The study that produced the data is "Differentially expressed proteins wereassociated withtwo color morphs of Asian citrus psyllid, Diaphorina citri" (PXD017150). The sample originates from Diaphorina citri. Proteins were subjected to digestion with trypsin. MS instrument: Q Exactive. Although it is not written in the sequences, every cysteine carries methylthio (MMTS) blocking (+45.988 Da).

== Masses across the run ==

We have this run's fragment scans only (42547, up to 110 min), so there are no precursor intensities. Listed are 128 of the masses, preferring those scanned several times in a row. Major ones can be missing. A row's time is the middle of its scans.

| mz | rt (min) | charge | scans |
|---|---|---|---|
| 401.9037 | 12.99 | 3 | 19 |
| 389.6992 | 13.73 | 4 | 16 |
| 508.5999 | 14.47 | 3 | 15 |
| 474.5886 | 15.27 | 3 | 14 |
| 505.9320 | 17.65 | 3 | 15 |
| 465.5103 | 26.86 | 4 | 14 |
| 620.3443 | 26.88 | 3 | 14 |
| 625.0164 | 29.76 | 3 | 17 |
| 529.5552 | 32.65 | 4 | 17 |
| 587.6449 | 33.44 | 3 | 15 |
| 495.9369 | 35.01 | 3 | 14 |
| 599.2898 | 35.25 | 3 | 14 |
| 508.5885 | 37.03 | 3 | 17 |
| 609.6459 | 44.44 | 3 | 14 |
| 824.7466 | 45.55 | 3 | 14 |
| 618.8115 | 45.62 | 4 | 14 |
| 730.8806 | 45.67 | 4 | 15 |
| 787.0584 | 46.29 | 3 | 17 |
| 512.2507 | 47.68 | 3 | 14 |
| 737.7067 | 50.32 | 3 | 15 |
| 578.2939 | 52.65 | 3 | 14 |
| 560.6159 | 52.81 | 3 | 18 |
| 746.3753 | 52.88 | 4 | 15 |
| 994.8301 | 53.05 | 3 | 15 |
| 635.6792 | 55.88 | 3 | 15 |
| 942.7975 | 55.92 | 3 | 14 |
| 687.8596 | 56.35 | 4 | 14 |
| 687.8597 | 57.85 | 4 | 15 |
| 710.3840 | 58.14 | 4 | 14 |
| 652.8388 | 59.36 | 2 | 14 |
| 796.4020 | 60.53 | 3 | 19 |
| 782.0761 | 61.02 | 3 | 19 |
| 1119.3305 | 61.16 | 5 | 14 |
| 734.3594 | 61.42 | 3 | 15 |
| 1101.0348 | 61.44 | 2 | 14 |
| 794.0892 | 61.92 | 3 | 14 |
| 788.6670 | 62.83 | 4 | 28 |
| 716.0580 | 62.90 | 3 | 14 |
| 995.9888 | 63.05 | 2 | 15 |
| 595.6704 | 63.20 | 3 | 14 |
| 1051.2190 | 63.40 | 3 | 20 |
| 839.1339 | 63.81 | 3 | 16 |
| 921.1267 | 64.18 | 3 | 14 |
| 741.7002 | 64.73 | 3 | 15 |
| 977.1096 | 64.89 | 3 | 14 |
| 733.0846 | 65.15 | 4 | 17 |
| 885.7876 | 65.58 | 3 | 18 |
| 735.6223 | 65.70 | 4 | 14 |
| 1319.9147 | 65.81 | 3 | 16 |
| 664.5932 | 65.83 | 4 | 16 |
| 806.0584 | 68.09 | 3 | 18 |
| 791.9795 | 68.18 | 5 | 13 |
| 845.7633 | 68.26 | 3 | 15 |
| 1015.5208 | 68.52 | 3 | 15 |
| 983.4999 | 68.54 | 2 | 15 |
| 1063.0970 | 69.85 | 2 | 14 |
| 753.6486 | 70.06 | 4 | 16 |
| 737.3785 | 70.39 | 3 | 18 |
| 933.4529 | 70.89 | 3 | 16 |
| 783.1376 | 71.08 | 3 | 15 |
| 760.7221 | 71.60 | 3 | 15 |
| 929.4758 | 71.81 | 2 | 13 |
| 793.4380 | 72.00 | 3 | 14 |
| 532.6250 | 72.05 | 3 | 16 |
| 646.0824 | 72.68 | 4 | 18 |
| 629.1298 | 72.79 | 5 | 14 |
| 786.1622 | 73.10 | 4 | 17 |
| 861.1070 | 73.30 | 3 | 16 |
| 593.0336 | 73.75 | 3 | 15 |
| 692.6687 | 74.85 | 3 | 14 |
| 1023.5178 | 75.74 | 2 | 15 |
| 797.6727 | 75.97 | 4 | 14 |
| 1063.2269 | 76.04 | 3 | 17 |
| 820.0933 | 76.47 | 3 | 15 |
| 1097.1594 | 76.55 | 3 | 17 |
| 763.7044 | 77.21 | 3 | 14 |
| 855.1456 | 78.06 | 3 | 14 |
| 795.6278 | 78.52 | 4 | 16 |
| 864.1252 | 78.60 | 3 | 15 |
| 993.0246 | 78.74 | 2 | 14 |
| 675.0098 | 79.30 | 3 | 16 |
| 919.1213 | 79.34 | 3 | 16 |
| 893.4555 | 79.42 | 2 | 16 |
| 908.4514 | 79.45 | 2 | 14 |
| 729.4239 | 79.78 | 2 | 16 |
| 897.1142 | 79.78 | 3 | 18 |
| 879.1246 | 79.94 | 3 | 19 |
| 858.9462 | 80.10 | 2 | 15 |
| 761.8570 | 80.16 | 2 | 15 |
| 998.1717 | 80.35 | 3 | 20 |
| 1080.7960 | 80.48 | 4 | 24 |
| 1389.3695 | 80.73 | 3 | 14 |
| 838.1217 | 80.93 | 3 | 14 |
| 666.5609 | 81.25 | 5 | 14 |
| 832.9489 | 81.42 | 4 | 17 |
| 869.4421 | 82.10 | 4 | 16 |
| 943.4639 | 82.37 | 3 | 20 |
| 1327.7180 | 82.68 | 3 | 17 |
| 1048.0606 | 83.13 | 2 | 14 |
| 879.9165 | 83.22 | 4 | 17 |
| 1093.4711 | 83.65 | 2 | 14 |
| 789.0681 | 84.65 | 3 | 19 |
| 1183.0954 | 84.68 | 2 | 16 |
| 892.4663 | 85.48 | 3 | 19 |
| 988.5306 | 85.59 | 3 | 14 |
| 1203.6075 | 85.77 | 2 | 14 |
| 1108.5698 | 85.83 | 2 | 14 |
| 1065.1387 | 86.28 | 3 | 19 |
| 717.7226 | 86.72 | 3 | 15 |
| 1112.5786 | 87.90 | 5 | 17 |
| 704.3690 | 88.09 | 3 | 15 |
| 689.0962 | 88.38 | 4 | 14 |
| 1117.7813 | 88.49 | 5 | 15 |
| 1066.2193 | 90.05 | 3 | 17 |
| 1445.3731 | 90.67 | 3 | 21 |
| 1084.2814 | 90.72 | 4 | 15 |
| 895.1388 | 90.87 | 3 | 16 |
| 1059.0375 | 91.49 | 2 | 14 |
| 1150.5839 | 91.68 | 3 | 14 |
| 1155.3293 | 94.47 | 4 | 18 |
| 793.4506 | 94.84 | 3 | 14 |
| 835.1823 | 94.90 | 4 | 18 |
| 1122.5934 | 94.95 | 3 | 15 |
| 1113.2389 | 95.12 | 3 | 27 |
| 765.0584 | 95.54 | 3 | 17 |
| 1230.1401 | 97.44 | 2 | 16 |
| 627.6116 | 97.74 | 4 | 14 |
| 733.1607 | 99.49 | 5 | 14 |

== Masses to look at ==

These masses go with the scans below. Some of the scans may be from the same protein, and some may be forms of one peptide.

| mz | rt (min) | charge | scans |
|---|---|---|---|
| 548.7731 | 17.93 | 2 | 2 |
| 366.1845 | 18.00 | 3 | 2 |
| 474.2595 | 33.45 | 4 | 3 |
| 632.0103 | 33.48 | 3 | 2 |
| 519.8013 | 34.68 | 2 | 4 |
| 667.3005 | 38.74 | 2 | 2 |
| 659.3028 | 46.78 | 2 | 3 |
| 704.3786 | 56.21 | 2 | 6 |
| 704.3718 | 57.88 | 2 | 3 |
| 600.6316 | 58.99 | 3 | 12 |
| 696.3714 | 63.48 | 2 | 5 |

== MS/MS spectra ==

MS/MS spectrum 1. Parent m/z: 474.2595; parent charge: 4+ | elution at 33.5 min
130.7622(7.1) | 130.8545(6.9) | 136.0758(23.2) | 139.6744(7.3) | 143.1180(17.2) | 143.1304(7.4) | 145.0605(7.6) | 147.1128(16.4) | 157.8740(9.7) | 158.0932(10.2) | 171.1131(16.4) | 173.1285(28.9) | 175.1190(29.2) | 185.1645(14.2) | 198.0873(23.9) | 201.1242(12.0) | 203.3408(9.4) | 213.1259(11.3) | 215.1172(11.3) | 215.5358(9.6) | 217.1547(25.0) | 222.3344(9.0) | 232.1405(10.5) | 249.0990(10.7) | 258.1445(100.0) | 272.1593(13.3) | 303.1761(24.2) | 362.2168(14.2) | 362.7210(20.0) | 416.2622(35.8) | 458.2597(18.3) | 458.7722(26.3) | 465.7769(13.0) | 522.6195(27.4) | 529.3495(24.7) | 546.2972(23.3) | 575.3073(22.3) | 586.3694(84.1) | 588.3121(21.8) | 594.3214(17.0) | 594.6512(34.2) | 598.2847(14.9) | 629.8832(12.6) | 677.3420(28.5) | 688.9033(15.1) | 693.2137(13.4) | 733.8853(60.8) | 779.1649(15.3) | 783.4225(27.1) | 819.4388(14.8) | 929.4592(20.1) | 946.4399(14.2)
What it could be:
* LGSAVITREDEHGLALGR	almost certain
Source protein: Delta-1-pyrroline-5-carboxylate synthase (LOC103511889, A0A3Q0J2Y8)
Peak assignments: y1 175.12, y2 232.14, y4 416.26, y5 529.35, y6 586.37, y7++ 362.22, y12++ 677.34, y13++ 733.89, y14++ 783.42, y14+++ 522.62, y15+++ 546.30, y16+++ 575.31, y17+++ 594.32, b2 171.11, b3 258.14, y1-NH3 158.09, y2-NH3 215.12, a2 143.12, int GS 145.06, y17+++ M+1 594.65

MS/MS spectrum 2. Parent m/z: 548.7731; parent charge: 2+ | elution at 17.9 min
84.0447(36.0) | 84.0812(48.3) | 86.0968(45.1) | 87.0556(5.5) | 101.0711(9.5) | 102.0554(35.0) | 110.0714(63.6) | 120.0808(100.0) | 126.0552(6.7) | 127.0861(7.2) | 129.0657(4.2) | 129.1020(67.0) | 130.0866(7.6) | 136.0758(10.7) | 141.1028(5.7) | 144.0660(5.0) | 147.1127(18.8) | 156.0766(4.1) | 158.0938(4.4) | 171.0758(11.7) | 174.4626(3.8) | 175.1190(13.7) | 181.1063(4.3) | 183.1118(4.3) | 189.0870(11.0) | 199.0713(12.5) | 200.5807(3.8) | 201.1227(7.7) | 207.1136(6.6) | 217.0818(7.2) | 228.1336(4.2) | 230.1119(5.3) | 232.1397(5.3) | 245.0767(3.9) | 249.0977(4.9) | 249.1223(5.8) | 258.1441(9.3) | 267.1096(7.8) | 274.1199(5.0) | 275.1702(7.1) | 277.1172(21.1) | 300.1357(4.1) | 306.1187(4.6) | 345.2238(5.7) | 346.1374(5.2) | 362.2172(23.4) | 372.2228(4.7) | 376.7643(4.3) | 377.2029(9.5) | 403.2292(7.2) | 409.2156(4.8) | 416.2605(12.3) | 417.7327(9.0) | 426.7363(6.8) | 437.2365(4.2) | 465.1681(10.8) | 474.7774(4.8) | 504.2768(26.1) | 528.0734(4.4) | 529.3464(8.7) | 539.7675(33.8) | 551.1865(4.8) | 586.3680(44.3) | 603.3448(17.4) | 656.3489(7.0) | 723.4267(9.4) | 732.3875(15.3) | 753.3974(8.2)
Against scan 1, the neutral mass is about 797.48 Da lighter. Recurring here: scan 1's y1, y2, y4, y5, y6 and y7++.
What it could be:
* EDEHGLALGR	almost certain
Source protein: Delta-1-pyrroline-5-carboxylate synthase (LOC103511889, A0A3Q0J2Y8)
Peak assignments: y1 175.12, y2 232.14, y3 345.22, y4 416.26, y5 529.35, y6 586.37, y7 723.43, y7++ 362.22, y8++ 426.74, b2 245.08, y1-NH3 158.09, y8-H2O++ 417.73, a1 102.06, a2 217.08, precursor-H2O++ 539.77, imm(E-H2O) 84.04, imm(L/I) 86.10, imm(H) 110.07
Likely interfering peptide: ESFEVTQQK/2 at m/z 548.27, with y1 147.11, y2 275.17, y3 403.23, y4 504.28, y5 603.34, y6 732.39

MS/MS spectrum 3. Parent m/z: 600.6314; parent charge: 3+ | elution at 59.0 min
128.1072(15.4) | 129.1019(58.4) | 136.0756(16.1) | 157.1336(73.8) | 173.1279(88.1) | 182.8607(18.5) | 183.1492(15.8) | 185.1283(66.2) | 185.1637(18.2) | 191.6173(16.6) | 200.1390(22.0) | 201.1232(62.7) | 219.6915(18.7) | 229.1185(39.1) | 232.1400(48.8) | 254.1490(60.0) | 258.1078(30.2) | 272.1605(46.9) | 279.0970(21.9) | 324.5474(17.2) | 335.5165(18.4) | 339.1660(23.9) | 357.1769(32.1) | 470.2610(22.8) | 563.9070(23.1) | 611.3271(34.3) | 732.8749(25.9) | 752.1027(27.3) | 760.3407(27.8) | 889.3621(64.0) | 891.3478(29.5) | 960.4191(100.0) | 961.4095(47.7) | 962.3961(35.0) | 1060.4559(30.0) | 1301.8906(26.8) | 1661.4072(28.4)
What it could be:
* LASIVEQVAECHLEGR	highly likely
Source protein: Delta-1-pyrroline-5-carboxylate synthase (LOC103511889, A0A3Q0J2Y8)
Peak assignments: y2 232.14, y5 611.33, y7 889.36, b2 185.13, b3 272.16, b3-H2O 254.15, a2 157.13, int VEQ-H2O 339.17, int VEQ 357.18, int IVEQ 470.26

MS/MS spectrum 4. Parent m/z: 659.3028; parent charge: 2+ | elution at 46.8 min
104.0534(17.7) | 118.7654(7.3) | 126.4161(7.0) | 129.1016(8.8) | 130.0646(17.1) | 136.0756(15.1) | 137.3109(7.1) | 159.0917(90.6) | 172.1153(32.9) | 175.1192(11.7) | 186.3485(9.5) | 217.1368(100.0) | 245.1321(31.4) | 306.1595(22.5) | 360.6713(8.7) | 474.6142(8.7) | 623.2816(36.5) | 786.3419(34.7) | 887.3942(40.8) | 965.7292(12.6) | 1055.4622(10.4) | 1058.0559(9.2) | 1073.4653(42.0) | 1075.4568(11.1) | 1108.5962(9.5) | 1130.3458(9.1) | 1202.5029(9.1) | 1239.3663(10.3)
What it could be:
* MIWTYTSEMR	almost certain
Source protein: Delta-1-pyrroline-5-carboxylate synthase (LOC103511889, A0A3Q0J2Y8)
Peak assignments: y1 175.12, y2 306.16, y5 623.28, y6 786.34, y7 887.39, y8 1073.47, b2 245.13, y8-H2O 1055.46, a2 217.14, imm(M) 104.05, imm(Y) 136.08, imm(W) 159.09

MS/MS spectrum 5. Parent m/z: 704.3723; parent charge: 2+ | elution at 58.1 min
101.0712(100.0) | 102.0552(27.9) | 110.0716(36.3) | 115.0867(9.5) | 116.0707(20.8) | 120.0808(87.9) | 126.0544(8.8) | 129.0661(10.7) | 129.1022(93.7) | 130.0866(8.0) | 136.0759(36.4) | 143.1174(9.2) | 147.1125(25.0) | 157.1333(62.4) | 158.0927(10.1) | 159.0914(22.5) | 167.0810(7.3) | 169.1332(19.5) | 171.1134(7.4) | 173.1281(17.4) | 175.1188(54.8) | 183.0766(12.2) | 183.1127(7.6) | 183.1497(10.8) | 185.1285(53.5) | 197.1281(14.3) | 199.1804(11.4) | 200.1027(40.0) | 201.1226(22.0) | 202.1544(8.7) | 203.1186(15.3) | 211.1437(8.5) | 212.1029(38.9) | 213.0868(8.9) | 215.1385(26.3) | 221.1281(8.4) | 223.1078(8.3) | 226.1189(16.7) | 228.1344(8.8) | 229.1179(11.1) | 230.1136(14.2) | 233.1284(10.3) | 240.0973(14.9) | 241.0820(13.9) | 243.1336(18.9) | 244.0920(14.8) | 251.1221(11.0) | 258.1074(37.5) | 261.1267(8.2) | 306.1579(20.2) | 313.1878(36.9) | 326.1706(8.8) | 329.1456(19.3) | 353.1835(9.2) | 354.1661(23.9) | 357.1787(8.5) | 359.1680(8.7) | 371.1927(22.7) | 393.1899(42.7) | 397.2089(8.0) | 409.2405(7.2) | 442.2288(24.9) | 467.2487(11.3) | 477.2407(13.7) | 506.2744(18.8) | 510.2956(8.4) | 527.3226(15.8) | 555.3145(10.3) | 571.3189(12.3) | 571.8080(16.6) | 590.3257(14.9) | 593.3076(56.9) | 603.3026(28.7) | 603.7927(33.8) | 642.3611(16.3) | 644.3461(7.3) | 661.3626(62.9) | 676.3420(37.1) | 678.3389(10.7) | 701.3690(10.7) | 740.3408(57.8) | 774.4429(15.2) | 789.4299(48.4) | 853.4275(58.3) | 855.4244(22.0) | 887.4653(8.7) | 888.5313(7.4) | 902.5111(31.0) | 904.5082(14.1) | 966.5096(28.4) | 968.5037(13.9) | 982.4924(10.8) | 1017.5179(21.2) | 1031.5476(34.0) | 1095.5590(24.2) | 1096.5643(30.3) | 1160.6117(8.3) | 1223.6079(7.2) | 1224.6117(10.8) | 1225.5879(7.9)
What it could be:
* LAQELLM[+15.9949]SLSMR	almost certain
Source protein: Delta-1-pyrroline-5-carboxylate synthase (LOC103511889, A0A3Q0J2Y8)
Peak assignments: y1 175.12, y2 306.16, y3 393.19, y4 506.27, y5 593.31, y6 740.34, y7 853.43, y8 966.51, y9 1095.56, y10 1223.61, b2 185.13, b3 313.19, b4 442.23, b5 555.31, y1-NH3 158.09, y6-CH4SO 676.34, y7-CH4SO 789.43, y8-CH4SO 902.51, y9-CH4SO 1031.55, y10-H2O++ 603.30, y10-NH3++ 603.79, a2 157.13, int AQE 329.15, int QEL-H2O 353.18, int QEL 371.19, imm(Q) 101.07, imm(E) 102.06, y9 M+1 1096.56, y10 M+1 1224.61

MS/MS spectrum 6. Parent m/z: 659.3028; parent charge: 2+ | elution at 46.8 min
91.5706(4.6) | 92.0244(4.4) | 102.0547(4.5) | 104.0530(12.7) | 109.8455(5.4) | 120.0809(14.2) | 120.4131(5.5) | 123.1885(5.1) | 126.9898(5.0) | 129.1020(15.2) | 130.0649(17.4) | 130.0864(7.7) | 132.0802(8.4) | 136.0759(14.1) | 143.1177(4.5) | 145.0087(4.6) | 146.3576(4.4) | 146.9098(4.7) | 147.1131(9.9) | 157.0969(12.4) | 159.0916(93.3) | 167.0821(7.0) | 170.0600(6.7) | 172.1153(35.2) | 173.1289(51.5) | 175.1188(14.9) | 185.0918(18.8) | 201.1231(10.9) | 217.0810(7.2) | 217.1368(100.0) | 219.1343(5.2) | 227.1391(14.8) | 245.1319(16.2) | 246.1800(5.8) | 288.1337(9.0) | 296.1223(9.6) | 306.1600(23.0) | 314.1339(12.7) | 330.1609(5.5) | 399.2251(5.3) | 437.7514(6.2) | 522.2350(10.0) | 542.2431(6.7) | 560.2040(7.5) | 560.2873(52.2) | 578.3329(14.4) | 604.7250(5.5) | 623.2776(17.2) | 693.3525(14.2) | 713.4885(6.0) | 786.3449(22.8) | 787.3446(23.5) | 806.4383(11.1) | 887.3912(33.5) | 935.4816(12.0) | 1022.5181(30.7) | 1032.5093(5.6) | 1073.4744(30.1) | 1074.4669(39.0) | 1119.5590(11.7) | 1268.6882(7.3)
Same precursor as scan 4 and at about the same time. Recurring here: that scan's b2, y1, y2, y5, y6, y7 and y8.
What it could be:
* MIWTYTSEMR	almost certain
Source protein: Delta-1-pyrroline-5-carboxylate synthase (LOC103511889, A0A3Q0J2Y8)
Peak assignments: y1 175.12, y2 306.16, y4 522.24, y5 623.28, y6 786.34, y7 887.39, y8 1073.47, b2 245.13, a2 217.14, imm(E) 102.05, imm(M) 104.05, imm(Y) 136.08, imm(W) 159.09

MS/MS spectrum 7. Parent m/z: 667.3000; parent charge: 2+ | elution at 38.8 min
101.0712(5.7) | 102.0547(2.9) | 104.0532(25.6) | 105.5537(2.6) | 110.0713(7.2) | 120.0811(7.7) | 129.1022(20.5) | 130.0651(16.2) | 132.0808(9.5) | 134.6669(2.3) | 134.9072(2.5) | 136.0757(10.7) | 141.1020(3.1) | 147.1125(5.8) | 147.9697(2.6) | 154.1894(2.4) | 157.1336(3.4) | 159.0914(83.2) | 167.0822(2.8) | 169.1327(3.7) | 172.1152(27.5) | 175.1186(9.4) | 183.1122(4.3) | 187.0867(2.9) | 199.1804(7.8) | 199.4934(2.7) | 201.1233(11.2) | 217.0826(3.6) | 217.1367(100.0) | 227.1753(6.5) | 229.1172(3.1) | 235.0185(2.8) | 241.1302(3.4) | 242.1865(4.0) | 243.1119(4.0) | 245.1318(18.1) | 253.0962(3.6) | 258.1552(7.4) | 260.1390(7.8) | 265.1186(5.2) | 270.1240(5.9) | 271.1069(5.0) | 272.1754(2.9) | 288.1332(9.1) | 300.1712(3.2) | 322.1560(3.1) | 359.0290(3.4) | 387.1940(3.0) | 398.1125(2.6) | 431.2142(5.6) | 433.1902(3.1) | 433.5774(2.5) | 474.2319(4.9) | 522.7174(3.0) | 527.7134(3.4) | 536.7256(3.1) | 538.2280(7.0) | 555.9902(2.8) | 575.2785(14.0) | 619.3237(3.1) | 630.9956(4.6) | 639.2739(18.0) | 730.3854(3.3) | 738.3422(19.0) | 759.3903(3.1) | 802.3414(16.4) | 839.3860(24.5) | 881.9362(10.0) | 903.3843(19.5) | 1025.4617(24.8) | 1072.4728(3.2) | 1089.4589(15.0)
Relative to scan 4, this peptide measures about 15.99 Da heavier. The peaks in common include that scan's b2 and y1. Shifted by that mass: scan 4's y2 to 322.16, y5 to 639.27, y6 to 802.34, y7 to 903.38, y8 to 1089.46.
What it could be:
* MIWTYTSEM[+15.9949]R	almost certain
Source protein: Delta-1-pyrroline-5-carboxylate synthase (LOC103511889, A0A3Q0J2Y8)
Peak assignments: y1 175.12, y2 322.16, y4 538.23, y5 639.27, y6 802.34, y7 903.38, y8 1089.46, b2 245.13, b3 431.21, y2-CH4SO 258.16, y3-H2O 433.19, y4-CH4SO 474.23, y5-CH4SO 575.28, y6-CH4SO 738.34, y7-CH4SO 839.39, y8-CH4SO 1025.46, y8-NH3++ 536.73, a2 217.14, int SE 217.08, int WT-CO 260.14, int TY 265.12, int WT-H2O 270.12, int IW-CO 272.18, int WT 288.13, int IW 300.17, imm(E) 102.05, imm(M) 104.05, imm(Y) 136.08, imm(W) 159.09

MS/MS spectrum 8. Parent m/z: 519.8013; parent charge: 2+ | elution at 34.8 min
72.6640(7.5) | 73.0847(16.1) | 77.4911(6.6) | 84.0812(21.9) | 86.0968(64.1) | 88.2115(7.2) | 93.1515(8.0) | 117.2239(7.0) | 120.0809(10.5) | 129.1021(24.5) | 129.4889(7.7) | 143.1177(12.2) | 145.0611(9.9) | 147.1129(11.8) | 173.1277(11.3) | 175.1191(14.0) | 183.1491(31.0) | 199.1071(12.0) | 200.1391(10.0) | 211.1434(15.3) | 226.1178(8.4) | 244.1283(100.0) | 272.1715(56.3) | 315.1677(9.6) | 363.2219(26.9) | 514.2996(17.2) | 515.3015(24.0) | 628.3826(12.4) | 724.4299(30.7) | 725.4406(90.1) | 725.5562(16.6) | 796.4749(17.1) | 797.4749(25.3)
What it could be:
* SGVAPLLEPR	almost certain
Source protein: Delta-1-pyrroline-5-carboxylate synthase (LOC103511889, A0A3Q0J2Y8)
Peak assignments: y1 175.12, y2 272.17, y4 514.30, y6 724.43, b2 145.06, b3 244.13, b4 315.17, b3-H2O 226.12, int PL-CO 183.15, int PL 211.14, imm(L/I) 86.10

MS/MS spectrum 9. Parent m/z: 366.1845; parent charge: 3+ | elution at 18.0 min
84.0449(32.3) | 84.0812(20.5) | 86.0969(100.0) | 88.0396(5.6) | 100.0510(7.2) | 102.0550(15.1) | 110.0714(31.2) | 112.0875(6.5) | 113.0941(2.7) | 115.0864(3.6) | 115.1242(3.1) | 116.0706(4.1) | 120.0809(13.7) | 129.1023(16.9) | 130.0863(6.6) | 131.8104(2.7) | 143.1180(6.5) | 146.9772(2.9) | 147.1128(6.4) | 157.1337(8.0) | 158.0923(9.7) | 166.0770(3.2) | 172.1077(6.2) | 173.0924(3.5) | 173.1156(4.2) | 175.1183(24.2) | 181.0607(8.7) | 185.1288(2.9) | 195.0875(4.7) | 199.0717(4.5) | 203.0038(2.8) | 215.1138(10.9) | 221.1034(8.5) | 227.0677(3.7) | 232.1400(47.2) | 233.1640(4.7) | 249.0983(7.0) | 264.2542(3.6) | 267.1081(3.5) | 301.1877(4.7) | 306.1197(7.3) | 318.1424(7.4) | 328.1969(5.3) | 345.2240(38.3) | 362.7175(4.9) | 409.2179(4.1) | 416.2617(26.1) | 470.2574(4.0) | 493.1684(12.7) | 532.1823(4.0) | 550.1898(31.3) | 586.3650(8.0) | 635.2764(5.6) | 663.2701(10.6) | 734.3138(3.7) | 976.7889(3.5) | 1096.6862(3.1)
Same neutral mass as scan 2, in a different charge state and at about the same time. The peaks in common include that scan's y1, y2, y3, y4 and y6.
What it could be:
* EDEHGLALGR	almost certain
Source protein: Delta-1-pyrroline-5-carboxylate synthase (LOC103511889, A0A3Q0J2Y8)
Peak assignments: y1 175.12, y2 232.14, y3 345.22, y3++ 173.12, y4 416.26, y6 586.37, y1-NH3 158.09, y2-NH3 215.11, y3-NH3 328.20, b2-H2O 227.07, b4-H2O 493.17, b5-H2O 550.19, b6-H2O 663.27, b7-H2O 734.31, a1 102.06, int LA-CO 157.13, int LA 185.13, int HG 195.09, int EH-H2O 249.10, int EH 267.11, imm(E-H2O) 84.04, imm(L/I) 86.10, imm(D) 88.04, imm(H) 110.07, imm(R-NH3) 112.09

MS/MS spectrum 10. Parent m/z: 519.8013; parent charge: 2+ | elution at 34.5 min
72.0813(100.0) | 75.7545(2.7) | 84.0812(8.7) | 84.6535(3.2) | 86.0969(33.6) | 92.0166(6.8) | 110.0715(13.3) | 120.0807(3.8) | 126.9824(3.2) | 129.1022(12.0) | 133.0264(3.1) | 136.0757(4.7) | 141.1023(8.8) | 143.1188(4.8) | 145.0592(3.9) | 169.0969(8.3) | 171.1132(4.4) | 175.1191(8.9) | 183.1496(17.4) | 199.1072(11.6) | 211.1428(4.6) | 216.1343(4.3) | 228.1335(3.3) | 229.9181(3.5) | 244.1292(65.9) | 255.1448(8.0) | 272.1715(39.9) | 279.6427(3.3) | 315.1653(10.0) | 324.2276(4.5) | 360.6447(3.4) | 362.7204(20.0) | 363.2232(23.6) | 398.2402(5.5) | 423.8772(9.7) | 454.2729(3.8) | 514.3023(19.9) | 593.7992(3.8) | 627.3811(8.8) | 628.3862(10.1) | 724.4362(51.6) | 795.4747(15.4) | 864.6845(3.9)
Same precursor as scan 8 and at about the same time. The peaks in common include scan 8's b2, b3, b4, y1, y2, y4 and y6.
What it could be:
* SGVAPLLEPR	almost certain
Source protein: Delta-1-pyrroline-5-carboxylate synthase (LOC103511889, A0A3Q0J2Y8)
Peak assignments: y1 175.12, y2 272.17, y4 514.30, y5 627.38, y6 724.44, y6++ 362.72, y7 795.47, y7++ 398.24, b2 145.06, b3 244.13, b4 315.17, y2-NH3 255.14, a3 216.13, int AP-CO 141.10, int VA-CO 143.12, int AP 169.10, int VA 171.11, int PL-CO 183.15, int PL 211.14, int GVA 228.13, int PLL 324.23, imm(V) 72.08, imm(L/I) 86.10

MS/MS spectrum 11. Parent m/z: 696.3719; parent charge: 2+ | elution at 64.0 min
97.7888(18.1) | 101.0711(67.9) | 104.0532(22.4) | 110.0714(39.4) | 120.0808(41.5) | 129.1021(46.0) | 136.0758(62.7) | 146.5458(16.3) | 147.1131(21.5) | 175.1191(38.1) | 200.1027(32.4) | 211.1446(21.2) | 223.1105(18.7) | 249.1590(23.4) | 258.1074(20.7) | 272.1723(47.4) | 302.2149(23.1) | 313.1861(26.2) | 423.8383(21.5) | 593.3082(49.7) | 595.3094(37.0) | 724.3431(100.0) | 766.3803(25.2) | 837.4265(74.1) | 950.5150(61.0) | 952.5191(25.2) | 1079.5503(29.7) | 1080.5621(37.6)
Against scan 5, the neutral mass is about 16.00 Da lighter. Recurring here: scan 5's b3, y1 and y5. Shifted by that mass: scan 5's y6 to 724.34, y7 to 837.43, y8 to 950.52, y9 to 1079.55.
What it could be:
* LAQELLMSLSMR	almost certain
Source protein: Delta-1-pyrroline-5-carboxylate synthase (LOC103511889, A0A3Q0J2Y8)
Peak assignments: y1 175.12, y5 593.31, y6 724.34, y7 837.43, y8 950.52, y9 1079.55, b3 313.19, y10-H2O++ 595.31, int AQ 200.10, int QE 258.11, imm(Q) 101.07, imm(M) 104.05, y9 M+1 1080.56

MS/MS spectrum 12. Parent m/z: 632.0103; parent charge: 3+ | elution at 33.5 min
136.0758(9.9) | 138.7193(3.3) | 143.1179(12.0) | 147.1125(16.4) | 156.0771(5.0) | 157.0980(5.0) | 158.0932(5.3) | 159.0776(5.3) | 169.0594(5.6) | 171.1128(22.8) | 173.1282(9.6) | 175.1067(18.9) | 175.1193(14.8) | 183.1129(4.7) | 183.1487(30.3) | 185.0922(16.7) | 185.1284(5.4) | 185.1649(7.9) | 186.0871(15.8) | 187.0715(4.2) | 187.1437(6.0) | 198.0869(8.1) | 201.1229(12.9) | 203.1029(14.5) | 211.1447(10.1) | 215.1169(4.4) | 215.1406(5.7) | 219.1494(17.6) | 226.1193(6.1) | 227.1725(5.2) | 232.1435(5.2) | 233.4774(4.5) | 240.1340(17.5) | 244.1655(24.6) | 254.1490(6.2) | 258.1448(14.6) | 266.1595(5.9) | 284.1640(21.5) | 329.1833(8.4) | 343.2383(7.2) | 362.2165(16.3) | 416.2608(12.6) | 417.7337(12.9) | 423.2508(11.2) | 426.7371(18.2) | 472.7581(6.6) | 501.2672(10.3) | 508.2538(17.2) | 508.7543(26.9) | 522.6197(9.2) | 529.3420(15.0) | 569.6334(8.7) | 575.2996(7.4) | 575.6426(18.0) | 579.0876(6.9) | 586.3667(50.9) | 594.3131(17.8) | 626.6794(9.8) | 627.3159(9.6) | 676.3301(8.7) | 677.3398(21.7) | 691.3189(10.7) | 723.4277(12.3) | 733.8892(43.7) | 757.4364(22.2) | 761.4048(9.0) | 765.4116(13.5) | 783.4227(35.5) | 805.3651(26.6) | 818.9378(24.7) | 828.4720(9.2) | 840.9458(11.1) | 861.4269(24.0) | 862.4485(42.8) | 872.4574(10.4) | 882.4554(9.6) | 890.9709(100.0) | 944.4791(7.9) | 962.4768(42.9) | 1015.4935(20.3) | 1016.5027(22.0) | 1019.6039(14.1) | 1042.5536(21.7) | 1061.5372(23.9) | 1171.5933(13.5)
The same neutral mass as scan 1, in a different charge state and at about the same time. Shared peaks include scan 1's y4, y5, y6, y7++, y12++, y13++, y14++ and y17+++.
What it could be:
* LGSAVITREDEHGLALGR	almost certain
Source protein: Delta-1-pyrroline-5-carboxylate synthase (LOC103511889, A0A3Q0J2Y8)
Peak assignments: y1 175.12, y2 232.14, y4 416.26, y5 529.34, y6 586.37, y7 723.43, y7++ 362.22, y8++ 426.74, y12++ 677.34, y13++ 733.89, y14++ 783.42, y15++ 818.94, y16++ 862.45, y17++ 890.97, y17+++ 594.31, b2 171.11, b3 258.14, b4 329.18, b10 1042.55, b11 1171.59, y1-NH3 158.09, y2-NH3 215.12, y8-H2O++ 417.73, y17-NH3++ 882.46, b3-H2O 240.13, a2 143.12, int SA 159.08, int LA 185.13, int IT-CO 187.14, int IT 215.14

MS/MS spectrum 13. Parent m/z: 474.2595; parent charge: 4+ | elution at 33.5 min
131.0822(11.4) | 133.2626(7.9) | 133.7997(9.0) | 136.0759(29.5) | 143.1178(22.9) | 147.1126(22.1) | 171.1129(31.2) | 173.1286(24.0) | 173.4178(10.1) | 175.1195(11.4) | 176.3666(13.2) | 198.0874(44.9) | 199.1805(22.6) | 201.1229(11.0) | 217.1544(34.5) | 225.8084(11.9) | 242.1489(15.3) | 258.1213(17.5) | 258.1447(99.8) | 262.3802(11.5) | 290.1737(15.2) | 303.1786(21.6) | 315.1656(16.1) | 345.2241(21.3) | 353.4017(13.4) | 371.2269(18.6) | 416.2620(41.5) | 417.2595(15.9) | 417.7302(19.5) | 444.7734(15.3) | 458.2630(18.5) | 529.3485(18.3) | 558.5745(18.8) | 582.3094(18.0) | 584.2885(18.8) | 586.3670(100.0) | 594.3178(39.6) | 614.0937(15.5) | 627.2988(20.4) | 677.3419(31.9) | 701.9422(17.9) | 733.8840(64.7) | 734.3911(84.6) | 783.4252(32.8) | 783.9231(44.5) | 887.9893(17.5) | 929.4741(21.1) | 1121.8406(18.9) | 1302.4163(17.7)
The same precursor as scan 1 and at about the same time. Recurring here: scan 1's y1, y4, y5, y6, y12++, y13++, y14++ and y17+++.
What it could be:
* LGSAVITREDEHGLALGR	almost certain
Source protein: Delta-1-pyrroline-5-carboxylate synthase (LOC103511889, A0A3Q0J2Y8)
Peak assignments: y1 175.12, y3 345.22, y4 416.26, y5 529.35, y6 586.37, y12++ 677.34, y13++ 733.88, y14++ 783.43, y17+++ 594.32, b2 171.11, b3 258.14, y8-H2O++ 417.73, a2 143.12, int GLA 242.15, int GSAV 315.17, int SAVI 371.23, y13++ M+1 734.39, y14++ M+1 783.92

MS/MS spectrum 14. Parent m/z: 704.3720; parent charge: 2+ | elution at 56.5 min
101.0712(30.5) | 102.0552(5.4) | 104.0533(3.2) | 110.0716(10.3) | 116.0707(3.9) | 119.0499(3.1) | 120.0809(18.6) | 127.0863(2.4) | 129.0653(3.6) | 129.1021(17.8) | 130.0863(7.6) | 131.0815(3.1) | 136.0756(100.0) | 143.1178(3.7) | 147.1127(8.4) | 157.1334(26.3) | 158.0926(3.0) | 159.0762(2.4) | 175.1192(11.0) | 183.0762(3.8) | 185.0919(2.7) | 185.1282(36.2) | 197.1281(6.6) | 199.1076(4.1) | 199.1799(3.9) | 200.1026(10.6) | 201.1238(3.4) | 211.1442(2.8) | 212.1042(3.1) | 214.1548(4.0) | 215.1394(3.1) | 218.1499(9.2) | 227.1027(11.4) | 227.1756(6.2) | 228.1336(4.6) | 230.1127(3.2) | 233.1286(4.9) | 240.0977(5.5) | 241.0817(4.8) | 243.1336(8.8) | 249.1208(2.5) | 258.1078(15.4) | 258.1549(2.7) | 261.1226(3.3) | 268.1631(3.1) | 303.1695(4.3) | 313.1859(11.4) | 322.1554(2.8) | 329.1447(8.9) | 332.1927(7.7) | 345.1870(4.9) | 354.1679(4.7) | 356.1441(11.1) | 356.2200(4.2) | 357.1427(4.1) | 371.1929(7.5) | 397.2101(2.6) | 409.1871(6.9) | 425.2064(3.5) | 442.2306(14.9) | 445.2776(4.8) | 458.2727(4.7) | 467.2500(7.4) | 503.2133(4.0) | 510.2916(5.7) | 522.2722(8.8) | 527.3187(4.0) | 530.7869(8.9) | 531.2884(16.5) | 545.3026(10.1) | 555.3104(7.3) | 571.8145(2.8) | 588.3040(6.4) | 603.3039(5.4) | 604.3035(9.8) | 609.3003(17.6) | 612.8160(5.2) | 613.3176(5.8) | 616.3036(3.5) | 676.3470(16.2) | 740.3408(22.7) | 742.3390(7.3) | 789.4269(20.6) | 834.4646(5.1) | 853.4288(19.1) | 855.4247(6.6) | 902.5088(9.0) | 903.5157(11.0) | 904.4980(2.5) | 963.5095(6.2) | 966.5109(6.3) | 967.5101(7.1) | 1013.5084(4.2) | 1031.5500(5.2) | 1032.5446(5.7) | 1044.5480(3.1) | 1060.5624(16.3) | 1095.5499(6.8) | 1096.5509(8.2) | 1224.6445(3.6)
The same precursor as scan 5, but 2 min earlier. A modification may sit on another residue here, which would move the fragments between the two sites. The peaks in common include that scan's b3, b4, b5, y1, y6, y7, y8 and y9.
What it could be:
* LAQELLMSLSM[+15.9949]R	almost certain
Source protein: Delta-1-pyrroline-5-carboxylate synthase (LOC103511889, A0A3Q0J2Y8)
Peak assignments: y1 175.12, y2 322.16, y3 409.19, y4 522.27, y5 609.30, y6 740.34, y7 853.43, y8 966.51, y9 1095.55, b2 185.13, b3 313.19, b4 442.23, b5 555.31, y1-NH3 158.09, y2-CH4SO 258.15, y3-CH4SO 345.19, y4-CH4SO 458.27, y5-CH4SO 545.30, y6-CH4SO 676.35, y7-CH4SO 789.43, y8-CH4SO 902.51, y9-CH4SO 1031.55, y10-H2O++ 603.30, b4-NH3 425.21, a2 157.13, a5 527.32, int AQE 329.14, int ELL 356.22, int QEL 371.19, imm(Q) 101.07, imm(E) 102.06, imm(M) 104.05, y8 M+1 967.51, y9-CH4SO M+1 1032.54, y9 M+1 1096.55

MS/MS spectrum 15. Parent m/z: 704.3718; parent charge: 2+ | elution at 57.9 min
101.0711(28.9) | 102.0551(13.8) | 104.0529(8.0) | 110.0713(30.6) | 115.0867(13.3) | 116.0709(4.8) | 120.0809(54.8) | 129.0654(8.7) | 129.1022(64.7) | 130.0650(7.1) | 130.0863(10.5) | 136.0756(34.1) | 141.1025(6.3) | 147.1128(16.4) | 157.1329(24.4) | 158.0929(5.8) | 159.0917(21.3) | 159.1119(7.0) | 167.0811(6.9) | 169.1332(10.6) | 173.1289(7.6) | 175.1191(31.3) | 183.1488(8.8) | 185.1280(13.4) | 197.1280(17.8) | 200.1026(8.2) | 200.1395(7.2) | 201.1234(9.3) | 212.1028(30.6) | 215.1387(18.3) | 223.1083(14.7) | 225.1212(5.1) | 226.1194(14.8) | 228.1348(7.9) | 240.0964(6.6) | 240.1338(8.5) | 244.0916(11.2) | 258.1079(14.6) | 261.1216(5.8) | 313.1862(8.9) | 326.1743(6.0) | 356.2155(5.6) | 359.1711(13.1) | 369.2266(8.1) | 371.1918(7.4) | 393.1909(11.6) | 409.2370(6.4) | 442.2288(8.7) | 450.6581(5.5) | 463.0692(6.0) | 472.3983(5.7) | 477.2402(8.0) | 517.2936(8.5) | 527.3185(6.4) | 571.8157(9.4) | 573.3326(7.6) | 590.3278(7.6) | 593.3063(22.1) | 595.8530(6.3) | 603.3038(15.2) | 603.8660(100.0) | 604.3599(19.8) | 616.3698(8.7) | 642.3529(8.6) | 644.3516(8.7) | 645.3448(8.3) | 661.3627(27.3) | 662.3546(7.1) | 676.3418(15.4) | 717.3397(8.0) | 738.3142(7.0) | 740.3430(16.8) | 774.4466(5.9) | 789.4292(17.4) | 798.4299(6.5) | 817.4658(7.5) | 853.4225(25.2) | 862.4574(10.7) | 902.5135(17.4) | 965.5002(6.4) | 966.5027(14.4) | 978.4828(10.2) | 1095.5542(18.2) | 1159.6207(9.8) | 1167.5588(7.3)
The same precursor as scan 14. A modification may sit on another residue here, which would move the fragments between the two sites. Shared peaks include that scan's b2, b3, b4, y1, y6, y7, y8 and y9.
What it could be:
* LAQELLM[+15.9949]SLSMR	almost certain
Source protein: Delta-1-pyrroline-5-carboxylate synthase (LOC103511889, A0A3Q0J2Y8)
Peak assignments: y1 175.12, y3 393.19, y5 593.31, y6 740.34, y7 853.42, y8 966.50, y9 1095.55, b2 185.13, b3 313.19, b4 442.23, y1-NH3 158.09, y6-CH4SO 676.34, y7-CH4SO 789.43, y8-CH4SO 902.51, y10-H2O++ 603.30, a2 157.13, imm(Q) 101.07, imm(E) 102.06, imm(M) 104.05

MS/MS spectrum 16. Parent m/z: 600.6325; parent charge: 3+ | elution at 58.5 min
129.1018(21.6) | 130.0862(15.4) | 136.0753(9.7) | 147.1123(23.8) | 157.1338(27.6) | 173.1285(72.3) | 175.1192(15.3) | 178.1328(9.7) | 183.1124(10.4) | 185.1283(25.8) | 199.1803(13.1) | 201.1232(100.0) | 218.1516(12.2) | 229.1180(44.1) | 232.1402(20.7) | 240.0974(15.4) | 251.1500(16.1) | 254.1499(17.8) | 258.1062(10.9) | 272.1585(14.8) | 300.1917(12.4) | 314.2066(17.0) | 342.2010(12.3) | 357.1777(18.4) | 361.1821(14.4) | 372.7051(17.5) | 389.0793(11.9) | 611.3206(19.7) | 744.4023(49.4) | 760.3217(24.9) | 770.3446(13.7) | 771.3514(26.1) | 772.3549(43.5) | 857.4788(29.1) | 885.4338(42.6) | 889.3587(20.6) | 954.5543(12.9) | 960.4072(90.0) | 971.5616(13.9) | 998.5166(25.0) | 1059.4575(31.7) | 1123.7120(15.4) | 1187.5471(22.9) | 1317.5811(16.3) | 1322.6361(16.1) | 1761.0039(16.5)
The same precursor as scan 3. The peaks in common include that scan's b2, b3, y2, y5 and y7.
What it could be:
* LASIVEQVAECHLEGR	almost certain
Source protein: Delta-1-pyrroline-5-carboxylate synthase (LOC103511889, A0A3Q0J2Y8)
Peak assignments: y1 175.12, y2 232.14, y3 361.18, y5 611.32, y6 760.32, y7 889.36, y8 960.41, y9 1059.46, y10 1187.55, b2 185.13, b3 272.16, b3-H2O 254.15, a2 157.13, int SIV 300.19, int IVE 342.20, int VEQ 357.18

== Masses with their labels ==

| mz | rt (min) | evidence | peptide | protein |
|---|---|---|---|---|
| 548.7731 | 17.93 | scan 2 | EDEHGLALGR | Delta-1-pyrroline-5-carboxylate synthase (A0A3Q0J2Y8) |
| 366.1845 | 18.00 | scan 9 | EDEHGLALGR | Delta-1-pyrroline-5-carboxylate synthase (A0A3Q0J2Y8) |
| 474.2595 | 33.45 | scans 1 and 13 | LGSAVITREDEHGLALGR | Delta-1-pyrroline-5-carboxylate synthase (A0A3Q0J2Y8) |
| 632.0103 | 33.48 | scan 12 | LGSAVITREDEHGLALGR | Delta-1-pyrroline-5-carboxylate synthase (A0A3Q0J2Y8) |
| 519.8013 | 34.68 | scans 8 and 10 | SGVAPLLEPR | Delta-1-pyrroline-5-carboxylate synthase (A0A3Q0J2Y8) |
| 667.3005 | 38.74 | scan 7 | MIWTYTSEM[+15.9949]R | Delta-1-pyrroline-5-carboxylate synthase (A0A3Q0J2Y8) |
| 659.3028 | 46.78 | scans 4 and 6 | MIWTYTSEMR | Delta-1-pyrroline-5-carboxylate synthase (A0A3Q0J2Y8) |
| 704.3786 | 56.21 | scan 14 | LAQELLMSLSM[+15.9949]R | Delta-1-pyrroline-5-carboxylate synthase (A0A3Q0J2Y8) |
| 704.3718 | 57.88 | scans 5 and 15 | LAQELLM[+15.9949]SLSMR | Delta-1-pyrroline-5-carboxylate synthase (A0A3Q0J2Y8) |
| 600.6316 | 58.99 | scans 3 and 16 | LASIVEQVAECHLEGR | Delta-1-pyrroline-5-carboxylate synthase (A0A3Q0J2Y8) |
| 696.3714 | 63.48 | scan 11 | LAQELLMSLSMR | Delta-1-pyrroline-5-carboxylate synthase (A0A3Q0J2Y8) |

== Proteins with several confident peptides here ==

- Scans 1, 2, 3, 4, 5, 6, 7, 8, 9, 10, 11, 12, 13, 14, 15 and 16: 6 peptides of Delta-1-pyrroline-5-carboxylate synthase (LOC103511889, A0A3Q0J2Y8). These scans cover residues 94-127, 144-155, 166-175 and 340-349 of its 738 residues.